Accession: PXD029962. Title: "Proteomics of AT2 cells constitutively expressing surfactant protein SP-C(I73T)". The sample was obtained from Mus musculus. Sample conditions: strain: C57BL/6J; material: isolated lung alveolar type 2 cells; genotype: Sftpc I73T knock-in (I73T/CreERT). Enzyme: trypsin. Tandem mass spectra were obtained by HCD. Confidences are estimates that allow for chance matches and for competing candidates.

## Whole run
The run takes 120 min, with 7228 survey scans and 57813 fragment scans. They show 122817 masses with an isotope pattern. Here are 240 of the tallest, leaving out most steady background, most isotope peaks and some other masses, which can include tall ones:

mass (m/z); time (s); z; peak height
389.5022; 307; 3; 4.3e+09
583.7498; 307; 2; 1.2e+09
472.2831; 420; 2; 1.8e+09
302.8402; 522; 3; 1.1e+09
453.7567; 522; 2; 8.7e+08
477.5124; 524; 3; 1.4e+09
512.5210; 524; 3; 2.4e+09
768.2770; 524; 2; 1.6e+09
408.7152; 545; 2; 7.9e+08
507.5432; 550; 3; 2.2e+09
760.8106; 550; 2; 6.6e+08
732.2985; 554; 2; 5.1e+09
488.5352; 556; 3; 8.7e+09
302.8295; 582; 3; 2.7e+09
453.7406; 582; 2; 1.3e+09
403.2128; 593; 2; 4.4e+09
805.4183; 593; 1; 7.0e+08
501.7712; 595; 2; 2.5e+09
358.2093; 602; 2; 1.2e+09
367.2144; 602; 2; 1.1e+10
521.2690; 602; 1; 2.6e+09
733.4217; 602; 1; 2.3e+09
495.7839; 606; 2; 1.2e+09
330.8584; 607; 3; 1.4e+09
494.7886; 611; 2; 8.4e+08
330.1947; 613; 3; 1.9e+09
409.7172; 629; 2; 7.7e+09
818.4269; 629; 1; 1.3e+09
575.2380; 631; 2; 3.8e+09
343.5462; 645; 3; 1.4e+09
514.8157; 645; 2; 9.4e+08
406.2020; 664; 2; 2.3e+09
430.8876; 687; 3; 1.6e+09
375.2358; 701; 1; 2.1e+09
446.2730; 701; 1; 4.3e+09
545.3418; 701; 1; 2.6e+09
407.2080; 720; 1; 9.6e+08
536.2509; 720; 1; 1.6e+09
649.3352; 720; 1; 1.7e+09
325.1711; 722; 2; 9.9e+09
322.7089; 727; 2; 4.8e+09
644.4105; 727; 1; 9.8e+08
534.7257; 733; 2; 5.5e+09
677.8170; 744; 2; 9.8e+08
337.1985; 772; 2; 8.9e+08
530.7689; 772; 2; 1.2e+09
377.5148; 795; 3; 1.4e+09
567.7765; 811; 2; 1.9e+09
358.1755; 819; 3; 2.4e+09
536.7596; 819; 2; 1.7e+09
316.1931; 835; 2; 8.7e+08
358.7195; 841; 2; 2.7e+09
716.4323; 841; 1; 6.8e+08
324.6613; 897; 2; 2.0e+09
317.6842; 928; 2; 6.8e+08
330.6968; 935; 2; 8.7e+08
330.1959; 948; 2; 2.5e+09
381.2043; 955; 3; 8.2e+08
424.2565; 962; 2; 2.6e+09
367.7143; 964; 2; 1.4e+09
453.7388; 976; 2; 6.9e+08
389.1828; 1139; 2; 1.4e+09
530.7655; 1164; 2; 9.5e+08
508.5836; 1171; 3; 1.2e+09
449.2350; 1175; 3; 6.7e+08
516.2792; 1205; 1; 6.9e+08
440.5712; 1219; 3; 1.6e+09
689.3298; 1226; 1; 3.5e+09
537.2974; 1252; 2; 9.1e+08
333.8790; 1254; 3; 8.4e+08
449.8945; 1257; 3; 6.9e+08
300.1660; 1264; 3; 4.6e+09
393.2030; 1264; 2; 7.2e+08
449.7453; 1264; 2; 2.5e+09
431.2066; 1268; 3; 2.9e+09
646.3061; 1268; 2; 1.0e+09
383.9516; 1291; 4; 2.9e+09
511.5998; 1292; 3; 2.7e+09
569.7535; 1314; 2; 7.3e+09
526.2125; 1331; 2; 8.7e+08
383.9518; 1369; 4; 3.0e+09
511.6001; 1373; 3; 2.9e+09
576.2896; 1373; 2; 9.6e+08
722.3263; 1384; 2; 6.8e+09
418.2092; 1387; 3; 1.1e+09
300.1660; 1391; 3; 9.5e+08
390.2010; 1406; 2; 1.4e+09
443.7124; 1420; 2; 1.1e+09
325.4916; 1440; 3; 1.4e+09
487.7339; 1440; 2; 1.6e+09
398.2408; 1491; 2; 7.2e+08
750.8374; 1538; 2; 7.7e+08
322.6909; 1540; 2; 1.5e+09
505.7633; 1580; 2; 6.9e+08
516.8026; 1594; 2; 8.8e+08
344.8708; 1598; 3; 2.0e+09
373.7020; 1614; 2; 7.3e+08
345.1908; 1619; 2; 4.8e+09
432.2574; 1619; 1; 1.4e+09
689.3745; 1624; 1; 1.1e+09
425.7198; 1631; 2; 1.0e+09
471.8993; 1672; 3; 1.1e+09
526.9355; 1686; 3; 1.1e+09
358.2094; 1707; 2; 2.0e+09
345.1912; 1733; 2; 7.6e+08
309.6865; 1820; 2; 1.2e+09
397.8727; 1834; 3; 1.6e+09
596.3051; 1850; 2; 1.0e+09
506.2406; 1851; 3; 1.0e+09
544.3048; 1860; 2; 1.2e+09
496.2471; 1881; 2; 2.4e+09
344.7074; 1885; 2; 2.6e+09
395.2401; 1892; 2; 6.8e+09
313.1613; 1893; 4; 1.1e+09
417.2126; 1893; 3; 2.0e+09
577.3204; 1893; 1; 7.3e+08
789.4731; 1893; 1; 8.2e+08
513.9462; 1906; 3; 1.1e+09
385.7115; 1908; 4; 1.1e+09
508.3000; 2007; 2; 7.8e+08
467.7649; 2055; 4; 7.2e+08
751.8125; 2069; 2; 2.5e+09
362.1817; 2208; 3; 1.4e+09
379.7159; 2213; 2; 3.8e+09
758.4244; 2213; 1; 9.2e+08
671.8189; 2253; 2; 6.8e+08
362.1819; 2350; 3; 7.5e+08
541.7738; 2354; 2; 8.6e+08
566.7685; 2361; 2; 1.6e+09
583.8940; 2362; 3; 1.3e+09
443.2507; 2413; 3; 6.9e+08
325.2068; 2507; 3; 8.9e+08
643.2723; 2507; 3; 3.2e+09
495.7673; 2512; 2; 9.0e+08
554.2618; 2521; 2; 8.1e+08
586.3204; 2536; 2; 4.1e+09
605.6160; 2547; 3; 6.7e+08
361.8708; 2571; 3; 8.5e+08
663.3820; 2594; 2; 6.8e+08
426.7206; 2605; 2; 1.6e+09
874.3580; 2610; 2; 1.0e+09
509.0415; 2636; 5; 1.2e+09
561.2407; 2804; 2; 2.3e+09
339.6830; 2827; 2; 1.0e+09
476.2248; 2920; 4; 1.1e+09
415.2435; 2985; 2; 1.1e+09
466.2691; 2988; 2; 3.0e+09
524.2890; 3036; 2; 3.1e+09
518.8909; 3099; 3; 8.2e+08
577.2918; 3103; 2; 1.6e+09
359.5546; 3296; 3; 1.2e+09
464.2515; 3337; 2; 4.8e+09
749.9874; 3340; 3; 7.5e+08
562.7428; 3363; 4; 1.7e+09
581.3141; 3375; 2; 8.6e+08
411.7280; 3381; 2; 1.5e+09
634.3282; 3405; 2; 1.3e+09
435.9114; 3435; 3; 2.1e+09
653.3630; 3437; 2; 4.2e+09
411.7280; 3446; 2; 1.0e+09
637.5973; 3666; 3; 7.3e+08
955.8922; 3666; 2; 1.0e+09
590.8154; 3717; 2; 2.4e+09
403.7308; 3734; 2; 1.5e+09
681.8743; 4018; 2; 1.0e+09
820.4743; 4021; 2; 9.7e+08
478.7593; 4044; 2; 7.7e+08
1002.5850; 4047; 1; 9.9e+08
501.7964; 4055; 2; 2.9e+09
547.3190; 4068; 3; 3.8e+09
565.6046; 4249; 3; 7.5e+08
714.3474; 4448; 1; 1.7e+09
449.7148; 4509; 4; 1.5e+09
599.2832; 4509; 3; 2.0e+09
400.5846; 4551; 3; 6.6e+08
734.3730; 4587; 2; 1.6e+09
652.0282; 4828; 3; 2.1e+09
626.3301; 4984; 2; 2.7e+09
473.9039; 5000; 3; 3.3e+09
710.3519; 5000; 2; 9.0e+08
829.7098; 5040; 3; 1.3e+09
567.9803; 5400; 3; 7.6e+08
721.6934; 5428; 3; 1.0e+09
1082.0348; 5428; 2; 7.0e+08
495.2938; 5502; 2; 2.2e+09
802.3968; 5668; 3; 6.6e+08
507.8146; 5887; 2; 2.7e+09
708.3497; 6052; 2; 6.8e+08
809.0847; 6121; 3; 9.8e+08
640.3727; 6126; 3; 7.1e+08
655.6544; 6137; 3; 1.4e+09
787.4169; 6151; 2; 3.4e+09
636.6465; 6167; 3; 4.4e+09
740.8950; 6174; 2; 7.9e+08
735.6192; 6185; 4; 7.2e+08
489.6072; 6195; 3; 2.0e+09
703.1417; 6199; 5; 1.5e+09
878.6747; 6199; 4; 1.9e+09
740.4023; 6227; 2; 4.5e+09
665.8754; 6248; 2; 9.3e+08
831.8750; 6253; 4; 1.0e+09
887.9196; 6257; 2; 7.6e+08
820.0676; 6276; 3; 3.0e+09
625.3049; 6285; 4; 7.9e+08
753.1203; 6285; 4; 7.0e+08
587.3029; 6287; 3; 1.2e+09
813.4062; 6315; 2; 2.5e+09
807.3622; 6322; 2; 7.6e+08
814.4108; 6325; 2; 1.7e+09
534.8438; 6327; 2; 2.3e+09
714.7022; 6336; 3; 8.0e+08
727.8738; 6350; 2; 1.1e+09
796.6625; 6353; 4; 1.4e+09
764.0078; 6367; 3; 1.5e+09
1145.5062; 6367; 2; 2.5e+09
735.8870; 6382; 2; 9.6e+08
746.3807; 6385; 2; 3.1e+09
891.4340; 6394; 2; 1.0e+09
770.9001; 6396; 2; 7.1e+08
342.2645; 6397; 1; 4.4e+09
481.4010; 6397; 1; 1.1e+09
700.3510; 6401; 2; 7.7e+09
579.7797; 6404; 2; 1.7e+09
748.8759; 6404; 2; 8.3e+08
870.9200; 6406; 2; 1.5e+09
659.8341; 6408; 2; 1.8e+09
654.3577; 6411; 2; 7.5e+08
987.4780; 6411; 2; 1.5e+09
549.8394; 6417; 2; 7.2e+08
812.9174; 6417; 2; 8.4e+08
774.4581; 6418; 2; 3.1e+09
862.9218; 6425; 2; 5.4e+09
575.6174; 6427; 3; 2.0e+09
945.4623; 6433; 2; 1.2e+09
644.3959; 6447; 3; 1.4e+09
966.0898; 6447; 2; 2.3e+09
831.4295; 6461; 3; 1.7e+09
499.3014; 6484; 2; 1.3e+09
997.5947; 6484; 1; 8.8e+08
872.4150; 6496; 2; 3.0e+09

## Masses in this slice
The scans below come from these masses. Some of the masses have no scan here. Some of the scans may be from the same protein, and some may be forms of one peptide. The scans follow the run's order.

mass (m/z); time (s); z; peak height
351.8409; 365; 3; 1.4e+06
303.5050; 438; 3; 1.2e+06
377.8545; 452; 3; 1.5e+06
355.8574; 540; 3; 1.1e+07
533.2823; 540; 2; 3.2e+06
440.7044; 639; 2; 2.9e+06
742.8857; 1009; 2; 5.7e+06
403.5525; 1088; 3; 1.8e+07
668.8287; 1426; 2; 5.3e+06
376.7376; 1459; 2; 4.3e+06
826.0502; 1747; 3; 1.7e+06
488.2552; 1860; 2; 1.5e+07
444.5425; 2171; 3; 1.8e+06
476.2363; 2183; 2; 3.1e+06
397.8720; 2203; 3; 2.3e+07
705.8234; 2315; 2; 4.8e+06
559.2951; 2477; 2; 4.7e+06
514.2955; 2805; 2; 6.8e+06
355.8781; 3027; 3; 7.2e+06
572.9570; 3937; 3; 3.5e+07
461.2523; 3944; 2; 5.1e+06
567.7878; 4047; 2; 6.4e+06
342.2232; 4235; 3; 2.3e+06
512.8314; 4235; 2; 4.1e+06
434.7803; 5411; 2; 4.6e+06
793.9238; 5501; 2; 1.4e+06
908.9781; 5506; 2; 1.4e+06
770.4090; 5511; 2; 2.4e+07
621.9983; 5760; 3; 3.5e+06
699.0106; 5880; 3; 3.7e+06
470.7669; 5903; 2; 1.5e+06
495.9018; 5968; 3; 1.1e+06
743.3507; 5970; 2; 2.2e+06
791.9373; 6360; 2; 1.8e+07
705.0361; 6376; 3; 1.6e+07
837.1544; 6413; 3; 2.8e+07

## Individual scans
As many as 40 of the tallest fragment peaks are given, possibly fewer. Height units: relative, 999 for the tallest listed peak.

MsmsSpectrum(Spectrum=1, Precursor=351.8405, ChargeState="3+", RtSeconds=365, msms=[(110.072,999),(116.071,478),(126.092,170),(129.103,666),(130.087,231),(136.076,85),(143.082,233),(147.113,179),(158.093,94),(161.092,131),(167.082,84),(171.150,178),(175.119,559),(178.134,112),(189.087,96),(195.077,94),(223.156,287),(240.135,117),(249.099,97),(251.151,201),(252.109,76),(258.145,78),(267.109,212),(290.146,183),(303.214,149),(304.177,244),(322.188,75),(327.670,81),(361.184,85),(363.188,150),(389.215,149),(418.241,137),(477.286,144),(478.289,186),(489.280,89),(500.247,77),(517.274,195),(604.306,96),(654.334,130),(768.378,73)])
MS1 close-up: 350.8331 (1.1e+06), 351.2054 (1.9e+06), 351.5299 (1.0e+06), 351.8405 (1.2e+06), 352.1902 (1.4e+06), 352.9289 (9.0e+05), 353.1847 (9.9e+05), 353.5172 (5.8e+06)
Likeliest peptide: STPNHQVDR
Probability correct: 99%
Protein: Epidermal growth factor receptor kinase substrate 8 (Eps8, Q08509)
Fragment annotation: 175.119 -> y1; 290.146 -> y2; 389.215 -> y3; 517.274 -> y4; 654.334 -> y5; 327.670 -> y5^2; 768.378 -> y6; 189.087 -> b2; 158.093 -> y1-NH3; 500.247 -> y4-NH3; 161.092 -> a2; 258.145 -> a3; 110.072 -> immonium H

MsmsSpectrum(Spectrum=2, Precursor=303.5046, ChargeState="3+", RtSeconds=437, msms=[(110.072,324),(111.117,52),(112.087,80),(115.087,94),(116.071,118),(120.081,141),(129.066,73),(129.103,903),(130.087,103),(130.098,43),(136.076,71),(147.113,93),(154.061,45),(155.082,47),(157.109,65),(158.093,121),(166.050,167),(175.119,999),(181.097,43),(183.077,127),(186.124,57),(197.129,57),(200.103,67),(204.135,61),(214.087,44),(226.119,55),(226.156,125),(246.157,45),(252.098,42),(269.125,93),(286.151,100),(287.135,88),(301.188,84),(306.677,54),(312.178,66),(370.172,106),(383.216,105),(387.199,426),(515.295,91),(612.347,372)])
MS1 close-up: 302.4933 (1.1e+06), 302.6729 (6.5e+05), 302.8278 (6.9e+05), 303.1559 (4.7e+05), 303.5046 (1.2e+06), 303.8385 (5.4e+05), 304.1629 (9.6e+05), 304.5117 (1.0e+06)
Likeliest peptide: AQPPKPDR
Probability correct: 99%
Protein: Isoform 2 of NHS-like protein 3 (Nhsl3, A2A7S8-2) (or a close relative)
Fragment annotation: 175.119 -> y1; 387.199 -> y3; 515.295 -> y4; 612.347 -> y5; 306.677 -> y5^2; 200.103 -> b2; 157.109 -> y1-H2O; 158.093 -> y1-NH3; 370.172 -> y3-NH3; 183.077 -> b2-NH3; 226.119 -> internal QP; 226.156 -> internal PK; 112.087 -> immonium R-NH3

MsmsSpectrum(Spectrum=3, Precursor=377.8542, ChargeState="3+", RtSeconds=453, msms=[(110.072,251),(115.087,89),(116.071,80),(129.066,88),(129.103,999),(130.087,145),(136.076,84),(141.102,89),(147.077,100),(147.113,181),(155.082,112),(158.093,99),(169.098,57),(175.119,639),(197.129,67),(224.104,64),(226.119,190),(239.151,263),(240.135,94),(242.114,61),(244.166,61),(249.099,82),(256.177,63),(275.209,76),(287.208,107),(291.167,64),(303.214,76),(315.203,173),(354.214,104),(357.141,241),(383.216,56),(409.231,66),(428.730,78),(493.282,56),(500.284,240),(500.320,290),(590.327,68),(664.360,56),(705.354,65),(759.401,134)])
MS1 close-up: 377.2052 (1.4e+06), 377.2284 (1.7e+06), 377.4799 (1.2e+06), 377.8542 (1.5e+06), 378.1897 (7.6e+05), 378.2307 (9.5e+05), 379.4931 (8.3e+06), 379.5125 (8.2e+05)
Likeliest peptide: MGSPGSDPQKK
Probability correct: 99%
Protein: Isoform 2 of NHS-like protein 3 (Nhsl3, A2A7S8-2) (or a close relative)
Fragment annotation: 147.113 -> y1; 275.209 -> y2; 500.320 -> y4; 759.401 -> y7; 428.730 -> y8^2; 129.103 -> y1-H2O; 130.087 -> y1-NH3

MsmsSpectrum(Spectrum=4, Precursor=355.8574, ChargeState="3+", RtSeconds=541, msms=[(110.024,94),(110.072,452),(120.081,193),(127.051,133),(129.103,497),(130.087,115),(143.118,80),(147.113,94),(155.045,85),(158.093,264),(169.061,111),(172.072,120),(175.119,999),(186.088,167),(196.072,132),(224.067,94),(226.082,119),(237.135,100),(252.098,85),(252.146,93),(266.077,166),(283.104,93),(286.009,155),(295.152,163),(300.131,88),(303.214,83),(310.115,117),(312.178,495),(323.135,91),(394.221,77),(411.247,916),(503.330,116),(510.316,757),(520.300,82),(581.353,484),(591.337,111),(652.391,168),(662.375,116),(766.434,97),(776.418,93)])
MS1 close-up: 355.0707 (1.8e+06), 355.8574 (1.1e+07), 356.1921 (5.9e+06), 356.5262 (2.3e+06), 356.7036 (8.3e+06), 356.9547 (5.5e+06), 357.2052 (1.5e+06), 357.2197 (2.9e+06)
Likeliest peptide: NGQNAAVVHR
Probability correct: 99%
Protein: Torsin-1A-interacting protein 1 (Tor1aip1, Q921T2)
Fragment annotation: 175.119 -> y1; 312.178 -> y2; 411.247 -> y3; 510.316 -> y4; 581.353 -> y5; 652.391 -> y6; 766.434 -> y7; 172.072 -> b2; 300.131 -> b3; 158.093 -> y1-NH3; 295.152 -> y2-NH3; 394.221 -> y3-NH3; 155.045 -> b2-NH3; 283.104 -> b3-NH3; 186.088 -> internal GQ; 237.135 -> internal VH; 110.072 -> immonium H

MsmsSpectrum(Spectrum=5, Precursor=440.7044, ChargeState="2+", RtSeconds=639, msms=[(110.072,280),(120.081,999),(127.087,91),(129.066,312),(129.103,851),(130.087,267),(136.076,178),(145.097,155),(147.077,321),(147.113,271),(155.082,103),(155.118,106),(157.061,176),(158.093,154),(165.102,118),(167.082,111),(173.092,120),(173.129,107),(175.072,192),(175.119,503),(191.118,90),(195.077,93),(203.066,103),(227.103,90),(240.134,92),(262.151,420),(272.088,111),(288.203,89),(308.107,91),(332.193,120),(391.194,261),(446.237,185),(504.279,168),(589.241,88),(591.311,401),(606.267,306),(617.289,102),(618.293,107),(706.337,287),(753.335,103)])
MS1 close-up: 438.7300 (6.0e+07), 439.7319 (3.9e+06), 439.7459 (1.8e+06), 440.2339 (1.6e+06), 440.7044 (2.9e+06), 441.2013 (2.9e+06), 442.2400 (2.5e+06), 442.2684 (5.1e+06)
Likeliest peptide: SSDSLESR
Probability correct: 99%
Protein: Torsin-1A-interacting protein 1 (Tor1aip1, Q921T2)
Fragment annotation: 175.119 -> y1; 262.151 -> y2; 391.194 -> y3; 504.279 -> y4; 591.311 -> y5; 706.337 -> y6; 175.072 -> b2; 158.093 -> y1-NH3; 157.061 -> b2-H2O; 272.088 -> b3-H2O; 147.077 -> a2

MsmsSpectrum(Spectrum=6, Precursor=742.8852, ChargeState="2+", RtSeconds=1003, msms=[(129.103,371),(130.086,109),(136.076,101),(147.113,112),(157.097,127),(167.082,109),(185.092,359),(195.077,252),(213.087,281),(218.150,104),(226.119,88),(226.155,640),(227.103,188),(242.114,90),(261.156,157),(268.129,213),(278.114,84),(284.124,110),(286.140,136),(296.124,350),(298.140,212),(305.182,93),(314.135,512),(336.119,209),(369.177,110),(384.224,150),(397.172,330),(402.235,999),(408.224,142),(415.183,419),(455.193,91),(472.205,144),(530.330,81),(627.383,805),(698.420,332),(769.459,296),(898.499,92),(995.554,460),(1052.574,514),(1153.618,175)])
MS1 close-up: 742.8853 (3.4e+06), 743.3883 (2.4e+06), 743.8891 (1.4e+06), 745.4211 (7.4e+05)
Likeliest peptide: [+42.0106]-STTTGPEAAPKPSAK
Probability correct: 99%
Protein: Epidermal growth factor receptor kinase substrate 8-like protein 1 (Eps8l1, Q8R5F8)
Fragment annotation: 147.113 -> y1; 218.150 -> y2; 305.182 -> y3; 402.235 -> y4; 530.330 -> y5; 627.383 -> y6; 698.420 -> y7; 769.459 -> y8; 898.499 -> y9; 995.554 -> y10; 1052.574 -> y11; 1153.618 -> y12; 129.103 -> y1-H2O; 130.086 -> y1-NH3; 384.224 -> y4-H2O; 213.087 -> b2-H2O; 314.135 -> b3-H2O; 415.183 -> b4-H2O; 472.205 -> b5-H2O; 157.097 -> internal PS-CO; 167.082 -> internal PS-H2O; 185.092 -> internal PS; 226.155 -> internal PK; 227.103 -> internal PE; 284.124 -> internal GPE; 298.140 -> internal PEA; 369.177 -> internal PEAA

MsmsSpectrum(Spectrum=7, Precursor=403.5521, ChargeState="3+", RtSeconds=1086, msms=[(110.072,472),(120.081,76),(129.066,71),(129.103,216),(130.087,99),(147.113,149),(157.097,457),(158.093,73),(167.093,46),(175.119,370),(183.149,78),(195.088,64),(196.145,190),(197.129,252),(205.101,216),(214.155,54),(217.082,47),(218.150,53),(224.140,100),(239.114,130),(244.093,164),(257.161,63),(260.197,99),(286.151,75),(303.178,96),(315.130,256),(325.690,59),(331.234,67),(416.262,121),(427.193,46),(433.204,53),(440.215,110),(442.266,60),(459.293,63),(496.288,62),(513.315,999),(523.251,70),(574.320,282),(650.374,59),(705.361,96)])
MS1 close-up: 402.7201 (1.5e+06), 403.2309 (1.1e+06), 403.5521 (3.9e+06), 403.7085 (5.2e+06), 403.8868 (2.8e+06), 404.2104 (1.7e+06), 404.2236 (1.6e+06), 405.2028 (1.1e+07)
Likeliest peptide: QLTDTHPIQR
Probability correct: 99%
Protein: Radial spoke head protein 4 homolog A (Rsph4a, Q8BYM7)
Fragment annotation: 175.119 -> y1; 303.178 -> y2; 416.262 -> y3; 513.315 -> y4; 257.161 -> y4^2; 650.374 -> y5; 325.690 -> y5^2; 158.093 -> y1-NH3; 286.151 -> y2-NH3; 496.288 -> y4-NH3; 224.140 -> b2-H2O; 440.215 -> b4-H2O; 214.155 -> a2; 217.082 -> internal TD; 239.114 -> internal TH; 110.072 -> immonium H

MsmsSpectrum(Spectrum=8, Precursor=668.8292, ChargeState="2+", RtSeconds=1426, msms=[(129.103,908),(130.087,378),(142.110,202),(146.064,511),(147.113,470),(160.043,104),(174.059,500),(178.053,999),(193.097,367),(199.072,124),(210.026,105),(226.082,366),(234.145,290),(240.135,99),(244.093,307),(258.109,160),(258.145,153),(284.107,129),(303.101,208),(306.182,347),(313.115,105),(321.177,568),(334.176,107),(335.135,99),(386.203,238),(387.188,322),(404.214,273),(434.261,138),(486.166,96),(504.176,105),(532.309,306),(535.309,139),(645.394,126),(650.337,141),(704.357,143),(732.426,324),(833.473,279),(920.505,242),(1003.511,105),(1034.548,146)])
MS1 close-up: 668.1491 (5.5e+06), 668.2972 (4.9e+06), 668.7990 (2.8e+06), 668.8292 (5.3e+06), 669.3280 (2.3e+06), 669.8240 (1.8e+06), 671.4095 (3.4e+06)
Likeliest peptide: [+42.0106]-MENSTSLKQEK
Probability correct: 99%
Protein: Radial spoke head protein 4 homolog A (Rsph4a, Q8BYM7)
Fragment annotation: 147.113 -> y1; 404.214 -> y3; 532.309 -> y4; 645.394 -> y5; 732.426 -> y6; 833.473 -> y7; 920.505 -> y8; 1034.548 -> y9; 174.059 -> b1; 303.101 -> b2; 504.176 -> b4; 129.103 -> y1-H2O; 130.087 -> y1-NH3; 258.145 -> y2-H2O; 386.203 -> y3-H2O; 387.188 -> y3-NH3; 486.166 -> b4-H2O; 146.064 -> a1; 226.082 -> internal EN-H2O; 244.093 -> internal EN; 258.109 -> internal QE

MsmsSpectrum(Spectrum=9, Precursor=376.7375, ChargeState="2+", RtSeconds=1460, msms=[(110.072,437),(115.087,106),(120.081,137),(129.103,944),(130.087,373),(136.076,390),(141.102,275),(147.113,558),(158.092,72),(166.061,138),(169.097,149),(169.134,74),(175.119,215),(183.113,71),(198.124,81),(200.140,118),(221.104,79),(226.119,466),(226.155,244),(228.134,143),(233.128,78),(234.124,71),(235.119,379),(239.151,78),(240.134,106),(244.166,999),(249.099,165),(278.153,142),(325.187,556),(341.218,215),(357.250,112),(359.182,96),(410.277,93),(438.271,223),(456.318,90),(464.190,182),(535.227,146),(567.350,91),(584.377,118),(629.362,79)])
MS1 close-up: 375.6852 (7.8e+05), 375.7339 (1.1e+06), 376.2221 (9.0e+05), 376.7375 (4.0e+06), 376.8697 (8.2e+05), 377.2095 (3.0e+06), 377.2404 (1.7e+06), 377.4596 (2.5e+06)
Likeliest peptide: APQVIPK
Probability correct: 99%
Protein: Radial spoke head protein 4 homolog A (Rsph4a, Q8BYM7)
Fragment annotation: 147.113 -> y1; 244.166 -> y2; 357.250 -> y3; 456.318 -> y4; 584.377 -> y5; 341.218 -> y6^2; 169.097 -> b2; 129.103 -> y1-H2O; 130.087 -> y1-NH3; 226.155 -> y2-H2O; 567.350 -> y5-NH3; 141.102 -> a2; 325.187 -> internal PQV; 438.271 -> internal PQVI

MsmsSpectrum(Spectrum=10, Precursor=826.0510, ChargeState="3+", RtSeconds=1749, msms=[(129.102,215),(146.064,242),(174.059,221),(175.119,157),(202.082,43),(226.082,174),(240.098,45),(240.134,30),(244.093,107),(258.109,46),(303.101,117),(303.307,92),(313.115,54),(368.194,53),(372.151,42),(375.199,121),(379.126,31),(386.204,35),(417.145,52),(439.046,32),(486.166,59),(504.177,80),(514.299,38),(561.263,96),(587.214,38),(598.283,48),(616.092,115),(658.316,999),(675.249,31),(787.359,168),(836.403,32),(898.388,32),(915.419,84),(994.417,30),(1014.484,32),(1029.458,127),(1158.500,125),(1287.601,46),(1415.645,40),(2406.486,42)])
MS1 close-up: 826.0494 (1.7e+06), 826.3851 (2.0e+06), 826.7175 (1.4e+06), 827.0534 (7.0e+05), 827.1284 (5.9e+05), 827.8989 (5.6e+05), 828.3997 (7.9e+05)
Relative to scan 8, this peptide measures about 1139.49 Da heavier. Recurring here: that scan's b1, b2 and b4.
Likeliest peptide: [+42.0106]-MENSTSLKQEKENQEPGEAER
Probability correct: 99%
Protein: Radial spoke head protein 4 homolog A (Rsph4a, Q8BYM7)
Fragment annotation: 175.119 -> y1; 375.199 -> y3; 561.263 -> y5; 658.316 -> y6; 787.359 -> y7; 915.419 -> y8; 1029.458 -> y9; 1158.500 -> y10; 1415.645 -> y12; 836.403 -> y14^2; 174.059 -> b1; 303.101 -> b2; 417.145 -> b3; 504.177 -> b4; 898.388 -> y8-NH3; 486.166 -> b4-H2O; 587.214 -> b5-H2O; 146.064 -> a1; 202.082 -> internal NS; 226.082 -> internal EN-H2O; 240.098 -> internal QE-H2O; 244.093 -> internal EN; 258.109 -> internal QE; 368.194 -> internal KQE-H2O; 372.151 -> internal ENQ; 386.204 -> internal KQE; 514.299 -> internal KQEK

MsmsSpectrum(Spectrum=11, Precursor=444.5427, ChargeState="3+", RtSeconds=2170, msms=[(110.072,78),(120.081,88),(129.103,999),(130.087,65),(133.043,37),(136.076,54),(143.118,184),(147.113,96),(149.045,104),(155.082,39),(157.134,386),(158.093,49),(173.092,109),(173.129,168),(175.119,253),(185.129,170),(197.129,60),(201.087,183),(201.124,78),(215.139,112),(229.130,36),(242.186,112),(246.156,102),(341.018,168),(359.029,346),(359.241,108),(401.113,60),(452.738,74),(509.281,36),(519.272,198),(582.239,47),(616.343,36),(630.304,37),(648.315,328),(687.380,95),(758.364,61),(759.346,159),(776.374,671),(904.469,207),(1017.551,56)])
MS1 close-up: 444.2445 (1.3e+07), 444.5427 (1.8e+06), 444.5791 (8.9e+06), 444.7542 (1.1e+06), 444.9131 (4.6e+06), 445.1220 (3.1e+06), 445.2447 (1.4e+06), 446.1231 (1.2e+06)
Likeliest peptide: GIVEDVHC[+57.0215]GSMK
Probability correct: 60%
Other possibilities: other, probability 40%
Protein: SWI/SNF-related matrix-associated actin-dependent regulator of chromatin subfamily A member 2 (Smarca2, Q6DIC0), if the peptide is right
Fragment annotation: 147.113 -> y1; 582.239 -> y5; 129.103 -> y1-H2O; 130.087 -> y1-NH3; 143.118 -> a2; 242.186 -> a3; 110.072 -> immonium H; 133.043 -> immonium C(cam)
Probably co-isolated: LAELKQEC[+57.0215]LAR [z=3] - 175.119 -> y1; 185.129 -> b2; 246.156 -> y2; 359.241 -> y3; 519.272 -> y4; 648.315 -> y5; 776.374 -> y6; 904.469 -> y7; 1017.551 -> y8

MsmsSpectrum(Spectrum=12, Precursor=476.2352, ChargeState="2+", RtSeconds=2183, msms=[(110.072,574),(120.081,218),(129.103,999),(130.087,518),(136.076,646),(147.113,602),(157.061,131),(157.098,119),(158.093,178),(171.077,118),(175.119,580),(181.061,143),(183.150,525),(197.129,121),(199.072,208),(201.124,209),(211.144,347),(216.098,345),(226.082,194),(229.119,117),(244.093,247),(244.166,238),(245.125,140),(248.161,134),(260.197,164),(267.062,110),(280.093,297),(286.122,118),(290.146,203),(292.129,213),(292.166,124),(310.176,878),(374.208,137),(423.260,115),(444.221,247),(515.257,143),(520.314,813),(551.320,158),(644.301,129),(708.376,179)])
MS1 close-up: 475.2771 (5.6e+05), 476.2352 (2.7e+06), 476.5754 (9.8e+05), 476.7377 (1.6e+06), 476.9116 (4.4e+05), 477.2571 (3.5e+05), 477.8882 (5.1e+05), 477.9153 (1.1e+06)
Likeliest peptide: NEGMPIYK
Probability correct: 99%
Protein: DnaJ homolog subfamily A member 4 (Dnaja4, Q9JMC3)
Fragment annotation: 147.113 -> y1; 310.176 -> y2; 423.260 -> y3; 520.314 -> y4; 708.376 -> y6; 244.093 -> b2; 129.103 -> y1-H2O; 130.087 -> y1-NH3; 292.166 -> y2-H2O; 226.082 -> b2-H2O; 216.098 -> a2; 286.122 -> internal GMP; 374.208 -> internal PIY; 136.076 -> immonium Y

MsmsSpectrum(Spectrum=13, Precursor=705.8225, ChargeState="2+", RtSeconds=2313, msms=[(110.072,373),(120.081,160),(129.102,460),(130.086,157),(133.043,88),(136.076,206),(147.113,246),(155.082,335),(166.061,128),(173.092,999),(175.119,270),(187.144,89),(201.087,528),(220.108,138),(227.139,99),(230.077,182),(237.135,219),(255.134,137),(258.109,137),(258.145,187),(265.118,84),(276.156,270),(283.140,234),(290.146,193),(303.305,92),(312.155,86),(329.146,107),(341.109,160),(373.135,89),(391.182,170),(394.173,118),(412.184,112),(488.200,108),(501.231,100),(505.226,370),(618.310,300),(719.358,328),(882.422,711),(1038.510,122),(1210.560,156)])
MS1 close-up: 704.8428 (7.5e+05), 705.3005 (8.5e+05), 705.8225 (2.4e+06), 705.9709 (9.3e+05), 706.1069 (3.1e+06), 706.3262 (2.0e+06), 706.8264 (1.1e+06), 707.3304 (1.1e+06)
Likeliest peptide: AEGDGVYTLNDEK
Probability correct: 99%
Protein: Haptoglobin (Hp, Q61646)
Fragment annotation: 147.113 -> y1; 276.156 -> y2; 391.182 -> y3; 505.226 -> y4; 618.310 -> y5; 719.358 -> y6; 882.422 -> y7; 1038.510 -> y9; 1210.560 -> y11; 201.087 -> b2; 258.109 -> b3; 373.135 -> b4; 129.102 -> y1-H2O; 130.086 -> y1-NH3; 258.145 -> y2-H2O; 488.200 -> y4-NH3; 173.092 -> a2; 230.077 -> internal ND; 265.118 -> internal YT; 329.146 -> internal GDGV; 136.076 -> immonium Y

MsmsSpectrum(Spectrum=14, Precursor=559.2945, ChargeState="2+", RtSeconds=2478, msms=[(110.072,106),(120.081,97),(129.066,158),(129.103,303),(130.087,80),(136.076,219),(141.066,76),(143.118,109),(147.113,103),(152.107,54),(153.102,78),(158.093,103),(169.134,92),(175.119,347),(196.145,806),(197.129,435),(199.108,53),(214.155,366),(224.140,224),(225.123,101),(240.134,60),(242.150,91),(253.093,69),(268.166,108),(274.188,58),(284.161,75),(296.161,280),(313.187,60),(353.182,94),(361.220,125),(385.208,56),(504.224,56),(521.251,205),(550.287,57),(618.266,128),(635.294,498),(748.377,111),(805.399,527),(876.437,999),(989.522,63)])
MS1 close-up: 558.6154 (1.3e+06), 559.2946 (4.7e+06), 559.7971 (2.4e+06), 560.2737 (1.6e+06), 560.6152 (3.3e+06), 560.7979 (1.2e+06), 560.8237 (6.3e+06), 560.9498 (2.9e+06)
Likeliest peptide: QLAGLNC[+57.0215]SVR
Probability correct: 99%
Protein: Nuclear pore complex protein Nup50 (Nup50, Q9JIH2)
Fragment annotation: 175.119 -> y1; 274.188 -> y2; 361.220 -> y3; 521.251 -> y4; 635.294 -> y5; 748.377 -> y6; 805.399 -> y7; 876.437 -> y8; 989.522 -> y9; 242.150 -> b2; 313.187 -> b3; 158.093 -> y1-NH3; 504.224 -> y4-NH3; 618.266 -> y5-NH3; 224.140 -> b2-H2O; 225.123 -> b2-NH3; 296.161 -> b3-NH3; 353.182 -> b4-NH3; 214.155 -> a2; 550.287 -> precursor-H2O^2; 129.066 -> internal AG

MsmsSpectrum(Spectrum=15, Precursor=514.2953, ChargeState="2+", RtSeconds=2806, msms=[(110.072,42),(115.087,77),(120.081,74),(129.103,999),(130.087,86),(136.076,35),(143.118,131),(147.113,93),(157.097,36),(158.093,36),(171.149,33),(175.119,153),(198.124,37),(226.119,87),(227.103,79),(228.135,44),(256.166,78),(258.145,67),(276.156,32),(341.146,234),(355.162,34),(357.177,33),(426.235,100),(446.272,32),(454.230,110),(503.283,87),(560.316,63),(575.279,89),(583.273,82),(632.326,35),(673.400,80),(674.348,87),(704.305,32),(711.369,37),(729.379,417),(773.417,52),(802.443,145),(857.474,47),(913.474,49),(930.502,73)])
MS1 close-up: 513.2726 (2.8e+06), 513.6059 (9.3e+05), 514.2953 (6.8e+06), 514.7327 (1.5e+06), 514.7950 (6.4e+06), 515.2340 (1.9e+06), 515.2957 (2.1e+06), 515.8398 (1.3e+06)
Likeliest peptide: GLKPENLEK
Probability correct: 99%
Protein: Lysophosphatidylcholine acyltransferase 1 (Lpcat1, Q3TFD2)
Fragment annotation: 147.113 -> y1; 276.156 -> y2; 503.283 -> y4; 632.326 -> y5; 729.379 -> y6; 857.474 -> y7; 129.103 -> y1-H2O; 130.087 -> y1-NH3; 258.145 -> y2-H2O; 711.369 -> y6-H2O; 143.118 -> a2; 341.146 -> internal PEN; 357.177 -> internal ENL; 454.230 -> internal PENL; 583.273 -> internal PENLE

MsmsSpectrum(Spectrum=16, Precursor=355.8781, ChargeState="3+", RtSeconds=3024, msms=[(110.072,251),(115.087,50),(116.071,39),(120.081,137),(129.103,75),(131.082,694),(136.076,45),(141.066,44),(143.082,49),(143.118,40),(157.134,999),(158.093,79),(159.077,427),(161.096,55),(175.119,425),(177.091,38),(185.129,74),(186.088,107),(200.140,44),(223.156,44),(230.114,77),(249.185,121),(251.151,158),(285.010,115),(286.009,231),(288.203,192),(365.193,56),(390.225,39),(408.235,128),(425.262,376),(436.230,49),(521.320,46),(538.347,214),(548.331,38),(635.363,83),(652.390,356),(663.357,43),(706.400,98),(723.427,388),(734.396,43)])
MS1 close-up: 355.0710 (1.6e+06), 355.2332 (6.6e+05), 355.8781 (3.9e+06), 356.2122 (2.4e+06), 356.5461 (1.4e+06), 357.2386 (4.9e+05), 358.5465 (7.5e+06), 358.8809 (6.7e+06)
Likeliest peptide: AISAANLHLR
Probability correct: 99%
Protein: Pre-mRNA-processing-splicing factor 8 (Prpf8, Q99PV0)
Fragment annotation: 175.119 -> y1; 288.203 -> y2; 425.262 -> y3; 538.347 -> y4; 652.390 -> y5; 723.427 -> y6; 185.129 -> b2; 158.093 -> y1-NH3; 408.235 -> y3-NH3; 521.320 -> y4-NH3; 635.363 -> y5-NH3; 706.400 -> y6-NH3; 157.134 -> a2; 115.087 -> internal AA-CO; 131.082 -> internal SA-CO; 141.066 -> internal SA-H2O; 143.082 -> internal AA; 159.077 -> internal SA; 186.088 -> internal AN; 223.156 -> internal LH-CO; 230.114 -> internal SAA; 251.151 -> internal LH; 365.193 -> internal NLH; 436.230 -> internal ANLH; 110.072 -> immonium H

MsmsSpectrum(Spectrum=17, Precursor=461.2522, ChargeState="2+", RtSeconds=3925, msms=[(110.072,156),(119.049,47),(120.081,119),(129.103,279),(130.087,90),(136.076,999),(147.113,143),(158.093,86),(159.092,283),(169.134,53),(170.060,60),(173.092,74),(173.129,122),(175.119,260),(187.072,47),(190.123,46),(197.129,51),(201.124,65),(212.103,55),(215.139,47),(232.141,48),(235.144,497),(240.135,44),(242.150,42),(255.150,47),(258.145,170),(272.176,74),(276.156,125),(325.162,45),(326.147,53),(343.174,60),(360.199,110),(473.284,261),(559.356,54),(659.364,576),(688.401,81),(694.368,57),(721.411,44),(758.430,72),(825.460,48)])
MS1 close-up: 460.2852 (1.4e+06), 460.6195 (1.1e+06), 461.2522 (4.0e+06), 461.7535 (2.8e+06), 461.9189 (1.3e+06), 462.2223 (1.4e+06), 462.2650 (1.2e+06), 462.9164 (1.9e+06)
Likeliest peptide: YVWLQGR
Probability correct: 99%
Protein: N-acylglucosamine 2-epimerase (Renbp, P82343)
Fragment annotation: 175.119 -> y1; 232.141 -> y2; 360.199 -> y3; 473.284 -> y4; 659.364 -> y5; 758.430 -> y6; 158.093 -> y1-NH3; 343.174 -> y3-NH3; 235.144 -> a2; 242.150 -> internal LQ; 136.076 -> immonium Y; 159.092 -> immonium W

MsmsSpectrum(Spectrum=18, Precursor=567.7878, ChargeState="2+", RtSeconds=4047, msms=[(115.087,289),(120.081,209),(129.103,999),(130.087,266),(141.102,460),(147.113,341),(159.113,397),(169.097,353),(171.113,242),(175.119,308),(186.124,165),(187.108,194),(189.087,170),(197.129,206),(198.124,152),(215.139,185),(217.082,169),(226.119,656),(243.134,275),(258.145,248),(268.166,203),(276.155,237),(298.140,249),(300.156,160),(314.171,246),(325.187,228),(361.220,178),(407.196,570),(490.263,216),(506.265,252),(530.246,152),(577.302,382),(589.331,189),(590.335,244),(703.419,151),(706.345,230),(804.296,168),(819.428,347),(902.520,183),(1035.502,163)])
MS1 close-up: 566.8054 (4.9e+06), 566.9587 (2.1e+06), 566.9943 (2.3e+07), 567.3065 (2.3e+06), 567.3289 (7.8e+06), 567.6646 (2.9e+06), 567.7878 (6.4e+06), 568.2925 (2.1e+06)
Likeliest peptide: VSELEAVMEK
Probability correct: 90%
Protein: Epidermal growth factor receptor kinase substrate 8-like protein 1 (Eps8l1, Q8R5F8)
Fragment annotation: 147.113 -> y1; 276.155 -> y2; 407.196 -> y3; 506.265 -> y4; 577.302 -> y5; 706.345 -> y6; 819.428 -> y7; 1035.502 -> y9; 187.108 -> b2; 129.103 -> y1-H2O; 130.087 -> y1-NH3; 258.145 -> y2-H2O; 169.097 -> b2-H2O; 298.140 -> b3-H2O; 159.113 -> a2; 300.156 -> internal EAV; 314.171 -> internal LEA

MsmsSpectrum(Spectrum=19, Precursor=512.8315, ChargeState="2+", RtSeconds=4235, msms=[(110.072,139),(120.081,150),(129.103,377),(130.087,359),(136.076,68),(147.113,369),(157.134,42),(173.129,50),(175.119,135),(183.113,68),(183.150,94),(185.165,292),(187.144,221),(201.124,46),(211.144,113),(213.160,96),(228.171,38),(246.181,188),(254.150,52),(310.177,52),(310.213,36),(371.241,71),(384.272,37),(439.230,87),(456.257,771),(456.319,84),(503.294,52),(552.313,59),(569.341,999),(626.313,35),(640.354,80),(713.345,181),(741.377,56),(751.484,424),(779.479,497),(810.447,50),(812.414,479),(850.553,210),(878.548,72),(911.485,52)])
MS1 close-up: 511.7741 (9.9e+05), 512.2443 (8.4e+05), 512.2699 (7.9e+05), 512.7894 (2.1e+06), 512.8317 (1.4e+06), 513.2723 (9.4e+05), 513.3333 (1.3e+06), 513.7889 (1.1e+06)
Likeliest peptide: RALDIPLVK
Probability correct: 99%
Protein: Pre-mRNA-processing-splicing factor 8 (Prpf8, Q99PV0)
Fragment annotation: 147.113 -> y1; 246.181 -> y2; 456.319 -> y4; 456.257 -> b4; 569.341 -> b5; 779.479 -> b7; 878.548 -> b8; 129.103 -> y1-H2O; 130.087 -> y1-NH3; 228.171 -> y2-H2O; 439.230 -> b4-NH3; 552.313 -> b5-NH3; 751.484 -> a7; 850.553 -> a8; 183.150 -> internal IP-CO; 185.165 -> internal LV-CO; 211.144 -> internal IP; 213.160 -> internal LV; 310.213 -> internal PLV

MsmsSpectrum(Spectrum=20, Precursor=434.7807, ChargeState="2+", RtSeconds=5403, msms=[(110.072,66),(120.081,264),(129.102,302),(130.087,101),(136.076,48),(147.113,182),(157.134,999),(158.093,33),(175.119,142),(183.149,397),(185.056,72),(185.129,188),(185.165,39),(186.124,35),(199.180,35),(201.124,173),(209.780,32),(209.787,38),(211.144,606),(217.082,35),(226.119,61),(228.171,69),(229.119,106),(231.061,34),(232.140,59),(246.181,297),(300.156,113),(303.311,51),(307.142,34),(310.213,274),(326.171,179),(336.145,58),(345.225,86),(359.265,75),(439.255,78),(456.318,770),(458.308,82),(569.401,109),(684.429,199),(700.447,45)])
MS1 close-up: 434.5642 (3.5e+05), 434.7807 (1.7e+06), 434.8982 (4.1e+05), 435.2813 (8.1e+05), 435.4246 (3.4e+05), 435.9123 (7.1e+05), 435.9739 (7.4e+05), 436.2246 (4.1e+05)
Compared with scan 19, this peptide measures about 156.10 Da lighter. Recurring here: that scan's y1, y2 and y4. Moved by the same mass: that scan's b4 to 300.156 (b3 here).
Likeliest peptide: ALDIPLVK
Probability correct: 99%
Protein: Pre-mRNA-processing-splicing factor 8 (Prpf8, Q99PV0)
Fragment annotation: 147.113 -> y1; 246.181 -> y2; 359.265 -> y3; 456.318 -> y4; 569.401 -> y5; 684.429 -> y6; 185.129 -> b2; 300.156 -> b3; 129.102 -> y1-H2O; 130.087 -> y1-NH3; 228.171 -> y2-H2O; 157.134 -> a2; 183.149 -> internal IP-CO; 201.124 -> internal LD-CO; 211.144 -> internal IP; 229.119 -> internal LD; 310.213 -> internal PLV; 326.171 -> internal DIP; 439.255 -> internal LDIP

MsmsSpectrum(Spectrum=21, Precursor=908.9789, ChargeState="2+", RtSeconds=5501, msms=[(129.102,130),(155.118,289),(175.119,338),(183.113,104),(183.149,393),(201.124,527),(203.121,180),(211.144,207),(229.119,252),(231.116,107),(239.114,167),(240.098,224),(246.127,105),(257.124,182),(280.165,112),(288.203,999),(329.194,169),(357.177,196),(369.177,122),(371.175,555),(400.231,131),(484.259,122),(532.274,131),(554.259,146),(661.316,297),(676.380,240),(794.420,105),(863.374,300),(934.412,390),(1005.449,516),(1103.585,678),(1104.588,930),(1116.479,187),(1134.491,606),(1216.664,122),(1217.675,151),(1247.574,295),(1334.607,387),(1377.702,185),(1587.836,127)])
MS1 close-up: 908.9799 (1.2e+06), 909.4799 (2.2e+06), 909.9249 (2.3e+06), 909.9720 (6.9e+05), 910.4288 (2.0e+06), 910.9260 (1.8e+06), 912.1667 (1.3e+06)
Likeliest peptide: VMPIC[+57.0215]LPSKDYIAPGR
Probability correct: 90%
Protein: Haptoglobin (Hp, Q61646)
Fragment annotation: 175.119 -> y1; 329.194 -> y3; 400.231 -> y4; 676.380 -> y6; 1103.585 -> y10; 1216.664 -> y11; 231.116 -> b2; 203.121 -> a2; 1104.588 -> y10 iso1; 1217.675 -> y11 iso1

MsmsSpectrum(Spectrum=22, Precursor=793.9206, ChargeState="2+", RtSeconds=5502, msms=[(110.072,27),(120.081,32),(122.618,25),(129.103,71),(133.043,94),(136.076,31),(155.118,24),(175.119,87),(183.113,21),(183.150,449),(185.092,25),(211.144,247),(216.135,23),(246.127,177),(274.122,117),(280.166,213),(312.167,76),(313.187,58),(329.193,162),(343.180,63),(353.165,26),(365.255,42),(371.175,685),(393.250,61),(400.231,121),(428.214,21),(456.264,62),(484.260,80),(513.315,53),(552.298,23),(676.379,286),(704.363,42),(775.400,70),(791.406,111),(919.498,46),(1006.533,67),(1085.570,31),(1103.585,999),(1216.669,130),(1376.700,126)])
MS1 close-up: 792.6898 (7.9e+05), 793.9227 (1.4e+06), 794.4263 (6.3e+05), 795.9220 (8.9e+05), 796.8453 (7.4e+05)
Relative to scan 21, this peptide measures about 230.12 Da lighter. The peaks in common include that scan's y1, y3, y4, y6, y10 and y11.
Likeliest peptide: PIC[+57.0215]LPSKDYIAPGR
Probability correct: 99%
Protein: Haptoglobin (Hp, Q61646)
Fragment annotation: 175.119 -> y1; 329.193 -> y3; 400.231 -> y4; 513.315 -> y5; 676.379 -> y6; 791.406 -> y7; 919.498 -> y8; 1006.533 -> y9; 1103.585 -> y10; 552.298 -> y10^2; 1216.669 -> y11; 1376.700 -> y12; 211.144 -> b2; 371.175 -> b3; 484.260 -> b4; 312.167 -> y3-NH3; 1085.570 -> y10-H2O; 353.165 -> b3-H2O; 183.150 -> a2; 343.180 -> a3; 456.264 -> a4; 185.092 -> internal PS; 216.135 -> internal SK; 246.127 -> internal IC[+57.0215]-CO; 274.122 -> internal IC[+57.0215]; 313.187 -> internal PSK; 428.214 -> internal PSKD; 704.363 -> internal PSKDYI; 133.043 -> immonium C(cam); 136.076 -> immonium Y

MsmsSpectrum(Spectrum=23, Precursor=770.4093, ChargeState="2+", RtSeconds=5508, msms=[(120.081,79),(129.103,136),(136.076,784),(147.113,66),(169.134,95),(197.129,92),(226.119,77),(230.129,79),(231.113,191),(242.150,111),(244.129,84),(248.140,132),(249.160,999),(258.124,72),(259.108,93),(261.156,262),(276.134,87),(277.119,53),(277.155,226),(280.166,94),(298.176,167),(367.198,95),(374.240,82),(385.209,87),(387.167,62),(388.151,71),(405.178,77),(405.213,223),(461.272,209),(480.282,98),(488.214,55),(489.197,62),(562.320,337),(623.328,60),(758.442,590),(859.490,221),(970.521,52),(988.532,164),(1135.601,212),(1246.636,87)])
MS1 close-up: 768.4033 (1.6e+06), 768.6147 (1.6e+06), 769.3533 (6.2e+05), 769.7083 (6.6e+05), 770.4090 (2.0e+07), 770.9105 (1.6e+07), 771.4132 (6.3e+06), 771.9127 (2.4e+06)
Likeliest peptide: YIQFETPVTSINK
Probability correct: 99%
Protein: Flavin-containing monooxygenase 3 (Fmo3, P97501)
Fragment annotation: 147.113 -> y1; 261.156 -> y2; 374.240 -> y3; 461.272 -> y4; 562.320 -> y5; 758.442 -> y7; 859.490 -> y8; 988.532 -> y9; 1135.601 -> y10; 277.155 -> b2; 405.213 -> b3; 129.103 -> y1-H2O; 244.129 -> y2-NH3; 970.521 -> y9-H2O; 1246.636 -> y11-NH3; 623.328 -> y11-H2O^2; 249.160 -> a2; 169.134 -> internal PV-CO; 197.129 -> internal PV; 242.150 -> internal IQ; 248.140 -> internal QF-CO; 259.108 -> internal FE-H2O; 276.134 -> internal QF; 277.119 -> internal FE; 280.166 -> internal TPV-H2O; 298.176 -> internal TPV; 385.209 -> internal PVTS; 387.167 -> internal QFE-H2O; 405.178 -> internal QFE; 120.081 -> immonium F; 136.076 -> immonium Y

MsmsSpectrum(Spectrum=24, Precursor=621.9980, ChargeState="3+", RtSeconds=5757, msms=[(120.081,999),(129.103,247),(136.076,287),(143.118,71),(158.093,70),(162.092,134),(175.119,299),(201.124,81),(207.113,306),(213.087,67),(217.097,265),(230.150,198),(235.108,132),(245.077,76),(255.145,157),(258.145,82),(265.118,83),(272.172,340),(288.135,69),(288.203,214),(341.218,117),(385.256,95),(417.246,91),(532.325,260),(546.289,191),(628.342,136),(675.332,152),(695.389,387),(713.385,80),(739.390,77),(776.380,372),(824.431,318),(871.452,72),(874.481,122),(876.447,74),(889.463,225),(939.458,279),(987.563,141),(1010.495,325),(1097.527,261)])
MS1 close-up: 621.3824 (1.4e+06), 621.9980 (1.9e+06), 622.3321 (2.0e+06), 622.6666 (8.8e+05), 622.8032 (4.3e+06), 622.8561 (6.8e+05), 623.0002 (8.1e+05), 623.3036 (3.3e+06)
Likeliest peptide: LKDLGADYVLTEEELR
Probability correct: 99%
Protein: Enoyl-[acyl-carrier-protein] reductase, mitochondrial (Mecr, Q9DCS3)
Fragment annotation: 175.119 -> y1; 288.203 -> y2; 417.246 -> y3; 546.289 -> y4; 675.332 -> y5; 776.380 -> y6; 889.463 -> y7; 713.385 -> b7; 876.447 -> b8; 158.093 -> y1-NH3; 871.452 -> y7-H2O; 136.076 -> immonium Y
Probably co-isolated: FSADEYFIPR [z=2] - 235.108 -> b2; 272.172 -> y2; 385.256 -> y3; 532.325 -> y4; 695.389 -> y5; 824.431 -> y6; 939.458 -> y7; 1010.495 -> y8; 1097.527 -> y9

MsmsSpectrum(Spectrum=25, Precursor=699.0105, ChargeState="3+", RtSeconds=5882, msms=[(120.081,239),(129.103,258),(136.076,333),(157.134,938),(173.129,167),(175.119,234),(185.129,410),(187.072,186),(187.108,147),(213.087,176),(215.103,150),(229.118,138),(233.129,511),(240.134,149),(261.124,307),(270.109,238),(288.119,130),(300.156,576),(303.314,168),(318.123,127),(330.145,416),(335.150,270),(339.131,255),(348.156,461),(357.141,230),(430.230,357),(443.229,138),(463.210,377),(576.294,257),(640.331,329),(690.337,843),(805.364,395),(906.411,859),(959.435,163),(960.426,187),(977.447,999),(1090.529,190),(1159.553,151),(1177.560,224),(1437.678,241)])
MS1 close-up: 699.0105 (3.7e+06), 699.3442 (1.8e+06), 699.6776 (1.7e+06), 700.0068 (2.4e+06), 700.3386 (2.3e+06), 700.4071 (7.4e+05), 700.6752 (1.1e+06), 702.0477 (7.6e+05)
Likeliest peptide: ALDATSVPYSIATDNLQC[+57.0215]R
Probability correct: 99%
Protein: Tektin-4 (Tekt4, Q149S1)
Fragment annotation: 175.119 -> y1; 335.150 -> y2; 463.210 -> y3; 576.294 -> y4; 690.337 -> y5; 805.364 -> y6; 906.411 -> y7; 977.447 -> y8; 1090.529 -> y9; 1177.560 -> y10; 1437.678 -> y12; 185.129 -> b2; 300.156 -> b3; 318.123 -> y2-NH3; 959.435 -> y8-H2O; 960.426 -> y8-NH3; 1159.553 -> y10-H2O; 640.331 -> b7-H2O; 157.134 -> a2; 187.072 -> internal DA; 187.108 -> internal SV; 229.118 -> internal LD; 233.129 -> internal PY-CO; 261.124 -> internal PY; 270.109 -> internal DAT-H2O; 288.119 -> internal DAT; 330.145 -> internal PYS-H2O; 348.156 -> internal PYS; 136.076 -> immonium Y

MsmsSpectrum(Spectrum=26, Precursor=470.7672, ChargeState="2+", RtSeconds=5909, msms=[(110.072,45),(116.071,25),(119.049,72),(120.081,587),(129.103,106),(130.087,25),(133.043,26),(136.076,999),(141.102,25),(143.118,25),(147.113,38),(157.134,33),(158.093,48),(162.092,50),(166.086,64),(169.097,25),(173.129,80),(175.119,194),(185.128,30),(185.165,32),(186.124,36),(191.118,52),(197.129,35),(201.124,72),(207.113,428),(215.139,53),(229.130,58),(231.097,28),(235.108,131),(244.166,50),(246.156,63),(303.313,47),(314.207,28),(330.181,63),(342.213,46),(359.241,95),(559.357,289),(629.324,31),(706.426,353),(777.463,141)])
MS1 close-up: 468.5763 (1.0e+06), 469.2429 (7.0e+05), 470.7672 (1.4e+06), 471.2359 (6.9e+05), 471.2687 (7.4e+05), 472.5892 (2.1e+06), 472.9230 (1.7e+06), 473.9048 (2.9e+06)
Likeliest peptide: YAFSLLAR
Probability correct: 99%
Protein: Epidermal growth factor receptor kinase substrate 8-like protein 1 (Eps8l1, Q8R5F8)
Fragment annotation: 175.119 -> y1; 246.156 -> y2; 359.241 -> y3; 559.357 -> y5; 706.426 -> y6; 777.463 -> y7; 235.108 -> b2; 158.093 -> y1-NH3; 229.130 -> y2-NH3; 342.213 -> y3-NH3; 207.113 -> a2; 157.134 -> internal LA-CO; 173.129 -> internal SL-CO; 185.128 -> internal LA; 201.124 -> internal SL; 314.207 -> internal SLL; 120.081 -> immonium F; 136.076 -> immonium Y

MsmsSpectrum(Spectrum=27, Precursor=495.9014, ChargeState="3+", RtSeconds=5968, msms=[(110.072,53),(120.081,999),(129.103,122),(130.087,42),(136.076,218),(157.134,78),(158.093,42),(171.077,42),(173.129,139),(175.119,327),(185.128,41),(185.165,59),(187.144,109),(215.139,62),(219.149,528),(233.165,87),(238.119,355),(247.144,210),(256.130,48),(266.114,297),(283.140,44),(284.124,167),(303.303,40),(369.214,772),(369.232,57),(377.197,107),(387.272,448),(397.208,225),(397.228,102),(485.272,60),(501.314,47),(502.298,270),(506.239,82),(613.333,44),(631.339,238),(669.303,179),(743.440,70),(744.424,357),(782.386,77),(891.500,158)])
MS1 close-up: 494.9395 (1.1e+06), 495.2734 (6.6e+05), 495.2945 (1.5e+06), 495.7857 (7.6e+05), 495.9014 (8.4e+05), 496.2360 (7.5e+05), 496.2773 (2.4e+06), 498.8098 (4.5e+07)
Likeliest peptide: TDSTAEVIYEAMR
Probability correct: 90%
Protein: DCC-interacting protein 13-beta (Appl2, Q8K3G9)
Fragment annotation: 175.119 -> y1; 377.197 -> y3; 506.239 -> y4; 669.303 -> y5; 782.386 -> y6; 158.093 -> y1-NH3; 136.076 -> immonium Y

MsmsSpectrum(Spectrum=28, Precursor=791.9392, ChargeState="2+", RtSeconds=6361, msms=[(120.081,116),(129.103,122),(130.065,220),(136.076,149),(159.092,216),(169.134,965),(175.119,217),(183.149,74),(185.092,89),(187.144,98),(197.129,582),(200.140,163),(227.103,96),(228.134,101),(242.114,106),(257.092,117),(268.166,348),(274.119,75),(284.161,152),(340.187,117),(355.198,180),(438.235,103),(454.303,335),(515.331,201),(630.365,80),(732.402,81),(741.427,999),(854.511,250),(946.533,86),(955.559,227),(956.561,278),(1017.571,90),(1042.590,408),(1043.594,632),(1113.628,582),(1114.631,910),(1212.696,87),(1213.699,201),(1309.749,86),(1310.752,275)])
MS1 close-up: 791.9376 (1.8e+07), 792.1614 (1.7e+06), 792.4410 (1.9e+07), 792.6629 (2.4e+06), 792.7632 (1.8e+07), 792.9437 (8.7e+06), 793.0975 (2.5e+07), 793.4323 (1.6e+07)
Likeliest peptide: WSPVASTLPELVQR
Probability correct: 99%
Protein: Dynactin subunit 2 (Dctn2, Q99KJ8)
Fragment annotation: 175.119 -> y1; 515.331 -> y4; 741.427 -> y6; 854.511 -> y7; 955.559 -> y8; 1042.590 -> y9; 1113.628 -> y10; 1212.696 -> y11; 1309.749 -> y12; 274.119 -> b2; 268.166 -> internal PVA; 284.161 -> internal SPV; 340.187 -> internal LPE; 355.198 -> internal SPVA; 159.092 -> immonium W

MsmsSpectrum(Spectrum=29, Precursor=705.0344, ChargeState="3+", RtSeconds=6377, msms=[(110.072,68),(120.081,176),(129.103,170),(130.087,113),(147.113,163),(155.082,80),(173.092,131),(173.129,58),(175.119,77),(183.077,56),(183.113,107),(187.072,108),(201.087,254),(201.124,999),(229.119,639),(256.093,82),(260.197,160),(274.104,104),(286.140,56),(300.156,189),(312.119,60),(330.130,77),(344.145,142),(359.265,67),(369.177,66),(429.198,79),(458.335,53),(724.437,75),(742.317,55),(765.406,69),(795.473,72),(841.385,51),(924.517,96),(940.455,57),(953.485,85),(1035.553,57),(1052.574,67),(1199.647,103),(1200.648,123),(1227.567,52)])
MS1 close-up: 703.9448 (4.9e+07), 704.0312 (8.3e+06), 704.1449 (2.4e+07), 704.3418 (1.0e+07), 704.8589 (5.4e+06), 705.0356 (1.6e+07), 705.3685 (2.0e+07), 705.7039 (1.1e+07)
Likeliest peptide: VEAEVGESLFQEAHEVVLK
Probability correct: 99%
Protein: Glutathione S-transferase theta-3 (Gstt3, Q99L20)
Fragment annotation: 147.113 -> y1; 260.197 -> y2; 359.265 -> y3; 458.335 -> y4; 724.437 -> y6; 795.473 -> y7; 924.517 -> y8; 1052.574 -> y9; 1199.647 -> y10; 229.119 -> b2; 300.156 -> b3; 429.198 -> b4; 129.103 -> y1-H2O; 130.087 -> y1-NH3; 1035.553 -> y9-NH3; 201.124 -> a2; 173.092 -> internal EA-CO; 183.077 -> internal EA-H2O; 187.072 -> internal GE; 201.087 -> internal EA; 256.093 -> internal GES-H2O; 274.104 -> internal GES; 286.140 -> internal EVG; 312.119 -> internal EAE-H2O; 330.130 -> internal EAE; 110.072 -> immonium H; 120.081 -> immonium F; 1200.648 -> y10 iso1

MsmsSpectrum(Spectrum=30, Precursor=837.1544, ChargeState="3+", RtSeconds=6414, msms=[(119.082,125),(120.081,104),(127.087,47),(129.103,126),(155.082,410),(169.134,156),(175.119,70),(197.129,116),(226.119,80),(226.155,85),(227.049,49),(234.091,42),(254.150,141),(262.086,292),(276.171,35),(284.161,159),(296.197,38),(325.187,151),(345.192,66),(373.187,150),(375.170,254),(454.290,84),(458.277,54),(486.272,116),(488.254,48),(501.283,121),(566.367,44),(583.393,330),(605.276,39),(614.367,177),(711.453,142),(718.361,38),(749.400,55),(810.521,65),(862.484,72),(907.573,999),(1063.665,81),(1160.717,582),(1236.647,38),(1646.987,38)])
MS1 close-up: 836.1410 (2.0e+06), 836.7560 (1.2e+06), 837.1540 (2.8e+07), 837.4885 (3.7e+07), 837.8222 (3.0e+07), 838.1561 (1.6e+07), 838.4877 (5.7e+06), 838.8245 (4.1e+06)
Likeliest peptide: TC[+57.0215]LITFKPGAFIPGVPVQPVVLR
Probability correct: 99%
Protein: Lysophosphatidylcholine acyltransferase 1 (Lpcat1, Q3TFD2)
Fragment annotation: 175.119 -> y1; 583.393 -> y5; 711.453 -> y6; 810.521 -> y7; 907.573 -> y8; 454.290 -> y8^2; 1063.665 -> y10; 1160.717 -> y11; 262.086 -> b2; 375.170 -> b3; 488.254 -> b4; 1236.647 -> b11; 566.367 -> y5-NH3; 718.361 -> b6-H2O; 234.091 -> a2; 127.087 -> internal PG-CO; 155.082 -> internal PG; 169.134 -> internal VP-CO; 197.129 -> internal VP; 226.119 -> internal QP; 226.155 -> internal KP; 254.150 -> internal PGV; 276.171 -> internal FK; 296.197 -> internal VPV; 325.187 -> internal PVQ; 373.187 -> internal PGAF; 486.272 -> internal PGAFI; 120.081 -> immonium F

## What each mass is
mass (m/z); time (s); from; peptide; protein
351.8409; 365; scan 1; STPNHQVDR; Eps8
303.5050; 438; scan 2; AQPPKPDR; Nhsl3 (or a close relative)
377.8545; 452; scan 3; MGSPGSDPQKK; Nhsl3 (or a close relative)
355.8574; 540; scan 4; NGQNAAVVHR; Tor1aip1
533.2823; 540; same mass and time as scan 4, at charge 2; NGQNAAVVHR; Tor1aip1
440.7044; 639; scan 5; SSDSLESR; Tor1aip1
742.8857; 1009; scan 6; [+42.0106]-STTTGPEAAPKPSAK; Eps8l1
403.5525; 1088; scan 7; QLTDTHPIQR; Rsph4a
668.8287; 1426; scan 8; [+42.0106]-MENSTSLKQEK; Rsph4a
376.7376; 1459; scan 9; APQVIPK; Rsph4a
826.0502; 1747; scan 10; [+42.0106]-MENSTSLKQEKENQEPGEAER; Rsph4a
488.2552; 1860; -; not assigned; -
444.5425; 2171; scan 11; GIVEDVHC[+57.0215]GSMK (uncertain); Smarca2, if the peptide is right
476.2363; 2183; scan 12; NEGMPIYK; Dnaja4
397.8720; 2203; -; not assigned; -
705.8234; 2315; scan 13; AEGDGVYTLNDEK; Hp
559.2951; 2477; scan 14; QLAGLNC[+57.0215]SVR; Nup50
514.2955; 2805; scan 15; GLKPENLEK; Lpcat1
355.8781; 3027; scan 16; AISAANLHLR; Prpf8
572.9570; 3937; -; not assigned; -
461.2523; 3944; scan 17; YVWLQGR; Renbp
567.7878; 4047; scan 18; VSELEAVMEK; Eps8l1
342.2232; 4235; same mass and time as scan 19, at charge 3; RALDIPLVK; Prpf8
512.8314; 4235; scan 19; RALDIPLVK; Prpf8
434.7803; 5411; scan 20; ALDIPLVK; Prpf8
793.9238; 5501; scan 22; PIC[+57.0215]LPSKDYIAPGR; Hp
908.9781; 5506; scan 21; VMPIC[+57.0215]LPSKDYIAPGR; Hp
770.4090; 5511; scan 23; YIQFETPVTSINK; Fmo3
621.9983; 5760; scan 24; LKDLGADYVLTEEELR; Mecr
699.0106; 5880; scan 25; ALDATSVPYSIATDNLQC[+57.0215]R; Tekt4
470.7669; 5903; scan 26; YAFSLLAR; Eps8l1
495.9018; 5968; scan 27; TDSTAEVIYEAMR; Appl2
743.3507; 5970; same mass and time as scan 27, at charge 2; TDSTAEVIYEAMR; Appl2
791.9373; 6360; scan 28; WSPVASTLPELVQR; Dctn2
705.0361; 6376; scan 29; VEAEVGESLFQEAHEVVLK; Gstt3
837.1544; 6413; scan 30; TC[+57.0215]LITFKPGAFIPGVPVQPVVLR; Lpcat1

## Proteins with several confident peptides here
- Scans 2 and 3: 2 peptides of Isoform 2 of NHS-like protein 3 (Nhsl3, A2A7S8-2). These scans cover residues 604-611 and 1058-1068 of its 1070 residues. Each could also come from a close relative.
- Scans 4 and 5: 2 peptides of Torsin-1A-interacting protein 1 (Tor1aip1, Q921T2). These scans cover residues 252-259 and 483-492 of its 595 residues.
- Scans 6, 18 and 26: 3 peptides of Epidermal growth factor receptor kinase substrate 8-like protein 1 (Eps8l1, Q8R5F8). These scans cover residues 2-16, 325-332 and 693-702 of its 716 residues.
- Scans 7, 8, 9 and 10: 4 peptides of Radial spoke head protein 4 homolog A (Rsph4a, Q8BYM7). These scans cover residues 1-21, 342-351 and 412-418 of its 716 residues.
- Scans 13, 21 and 22: 3 peptides of Haptoglobin (Hp, Q61646). These scans cover residues 60-72 and 203-218 of its 347 residues.
- Scans 15 and 30: 2 peptides of Lysophosphatidylcholine acyltransferase 1 (Lpcat1, Q3TFD2). These scans cover residues 215-237 and 342-350 of its 534 residues.
- Scans 16, 19 and 20: 3 peptides of Pre-mRNA-processing-splicing factor 8 (Prpf8, Q99PV0). These scans cover residues 420-428 and 2077-2086 of its 2335 residues.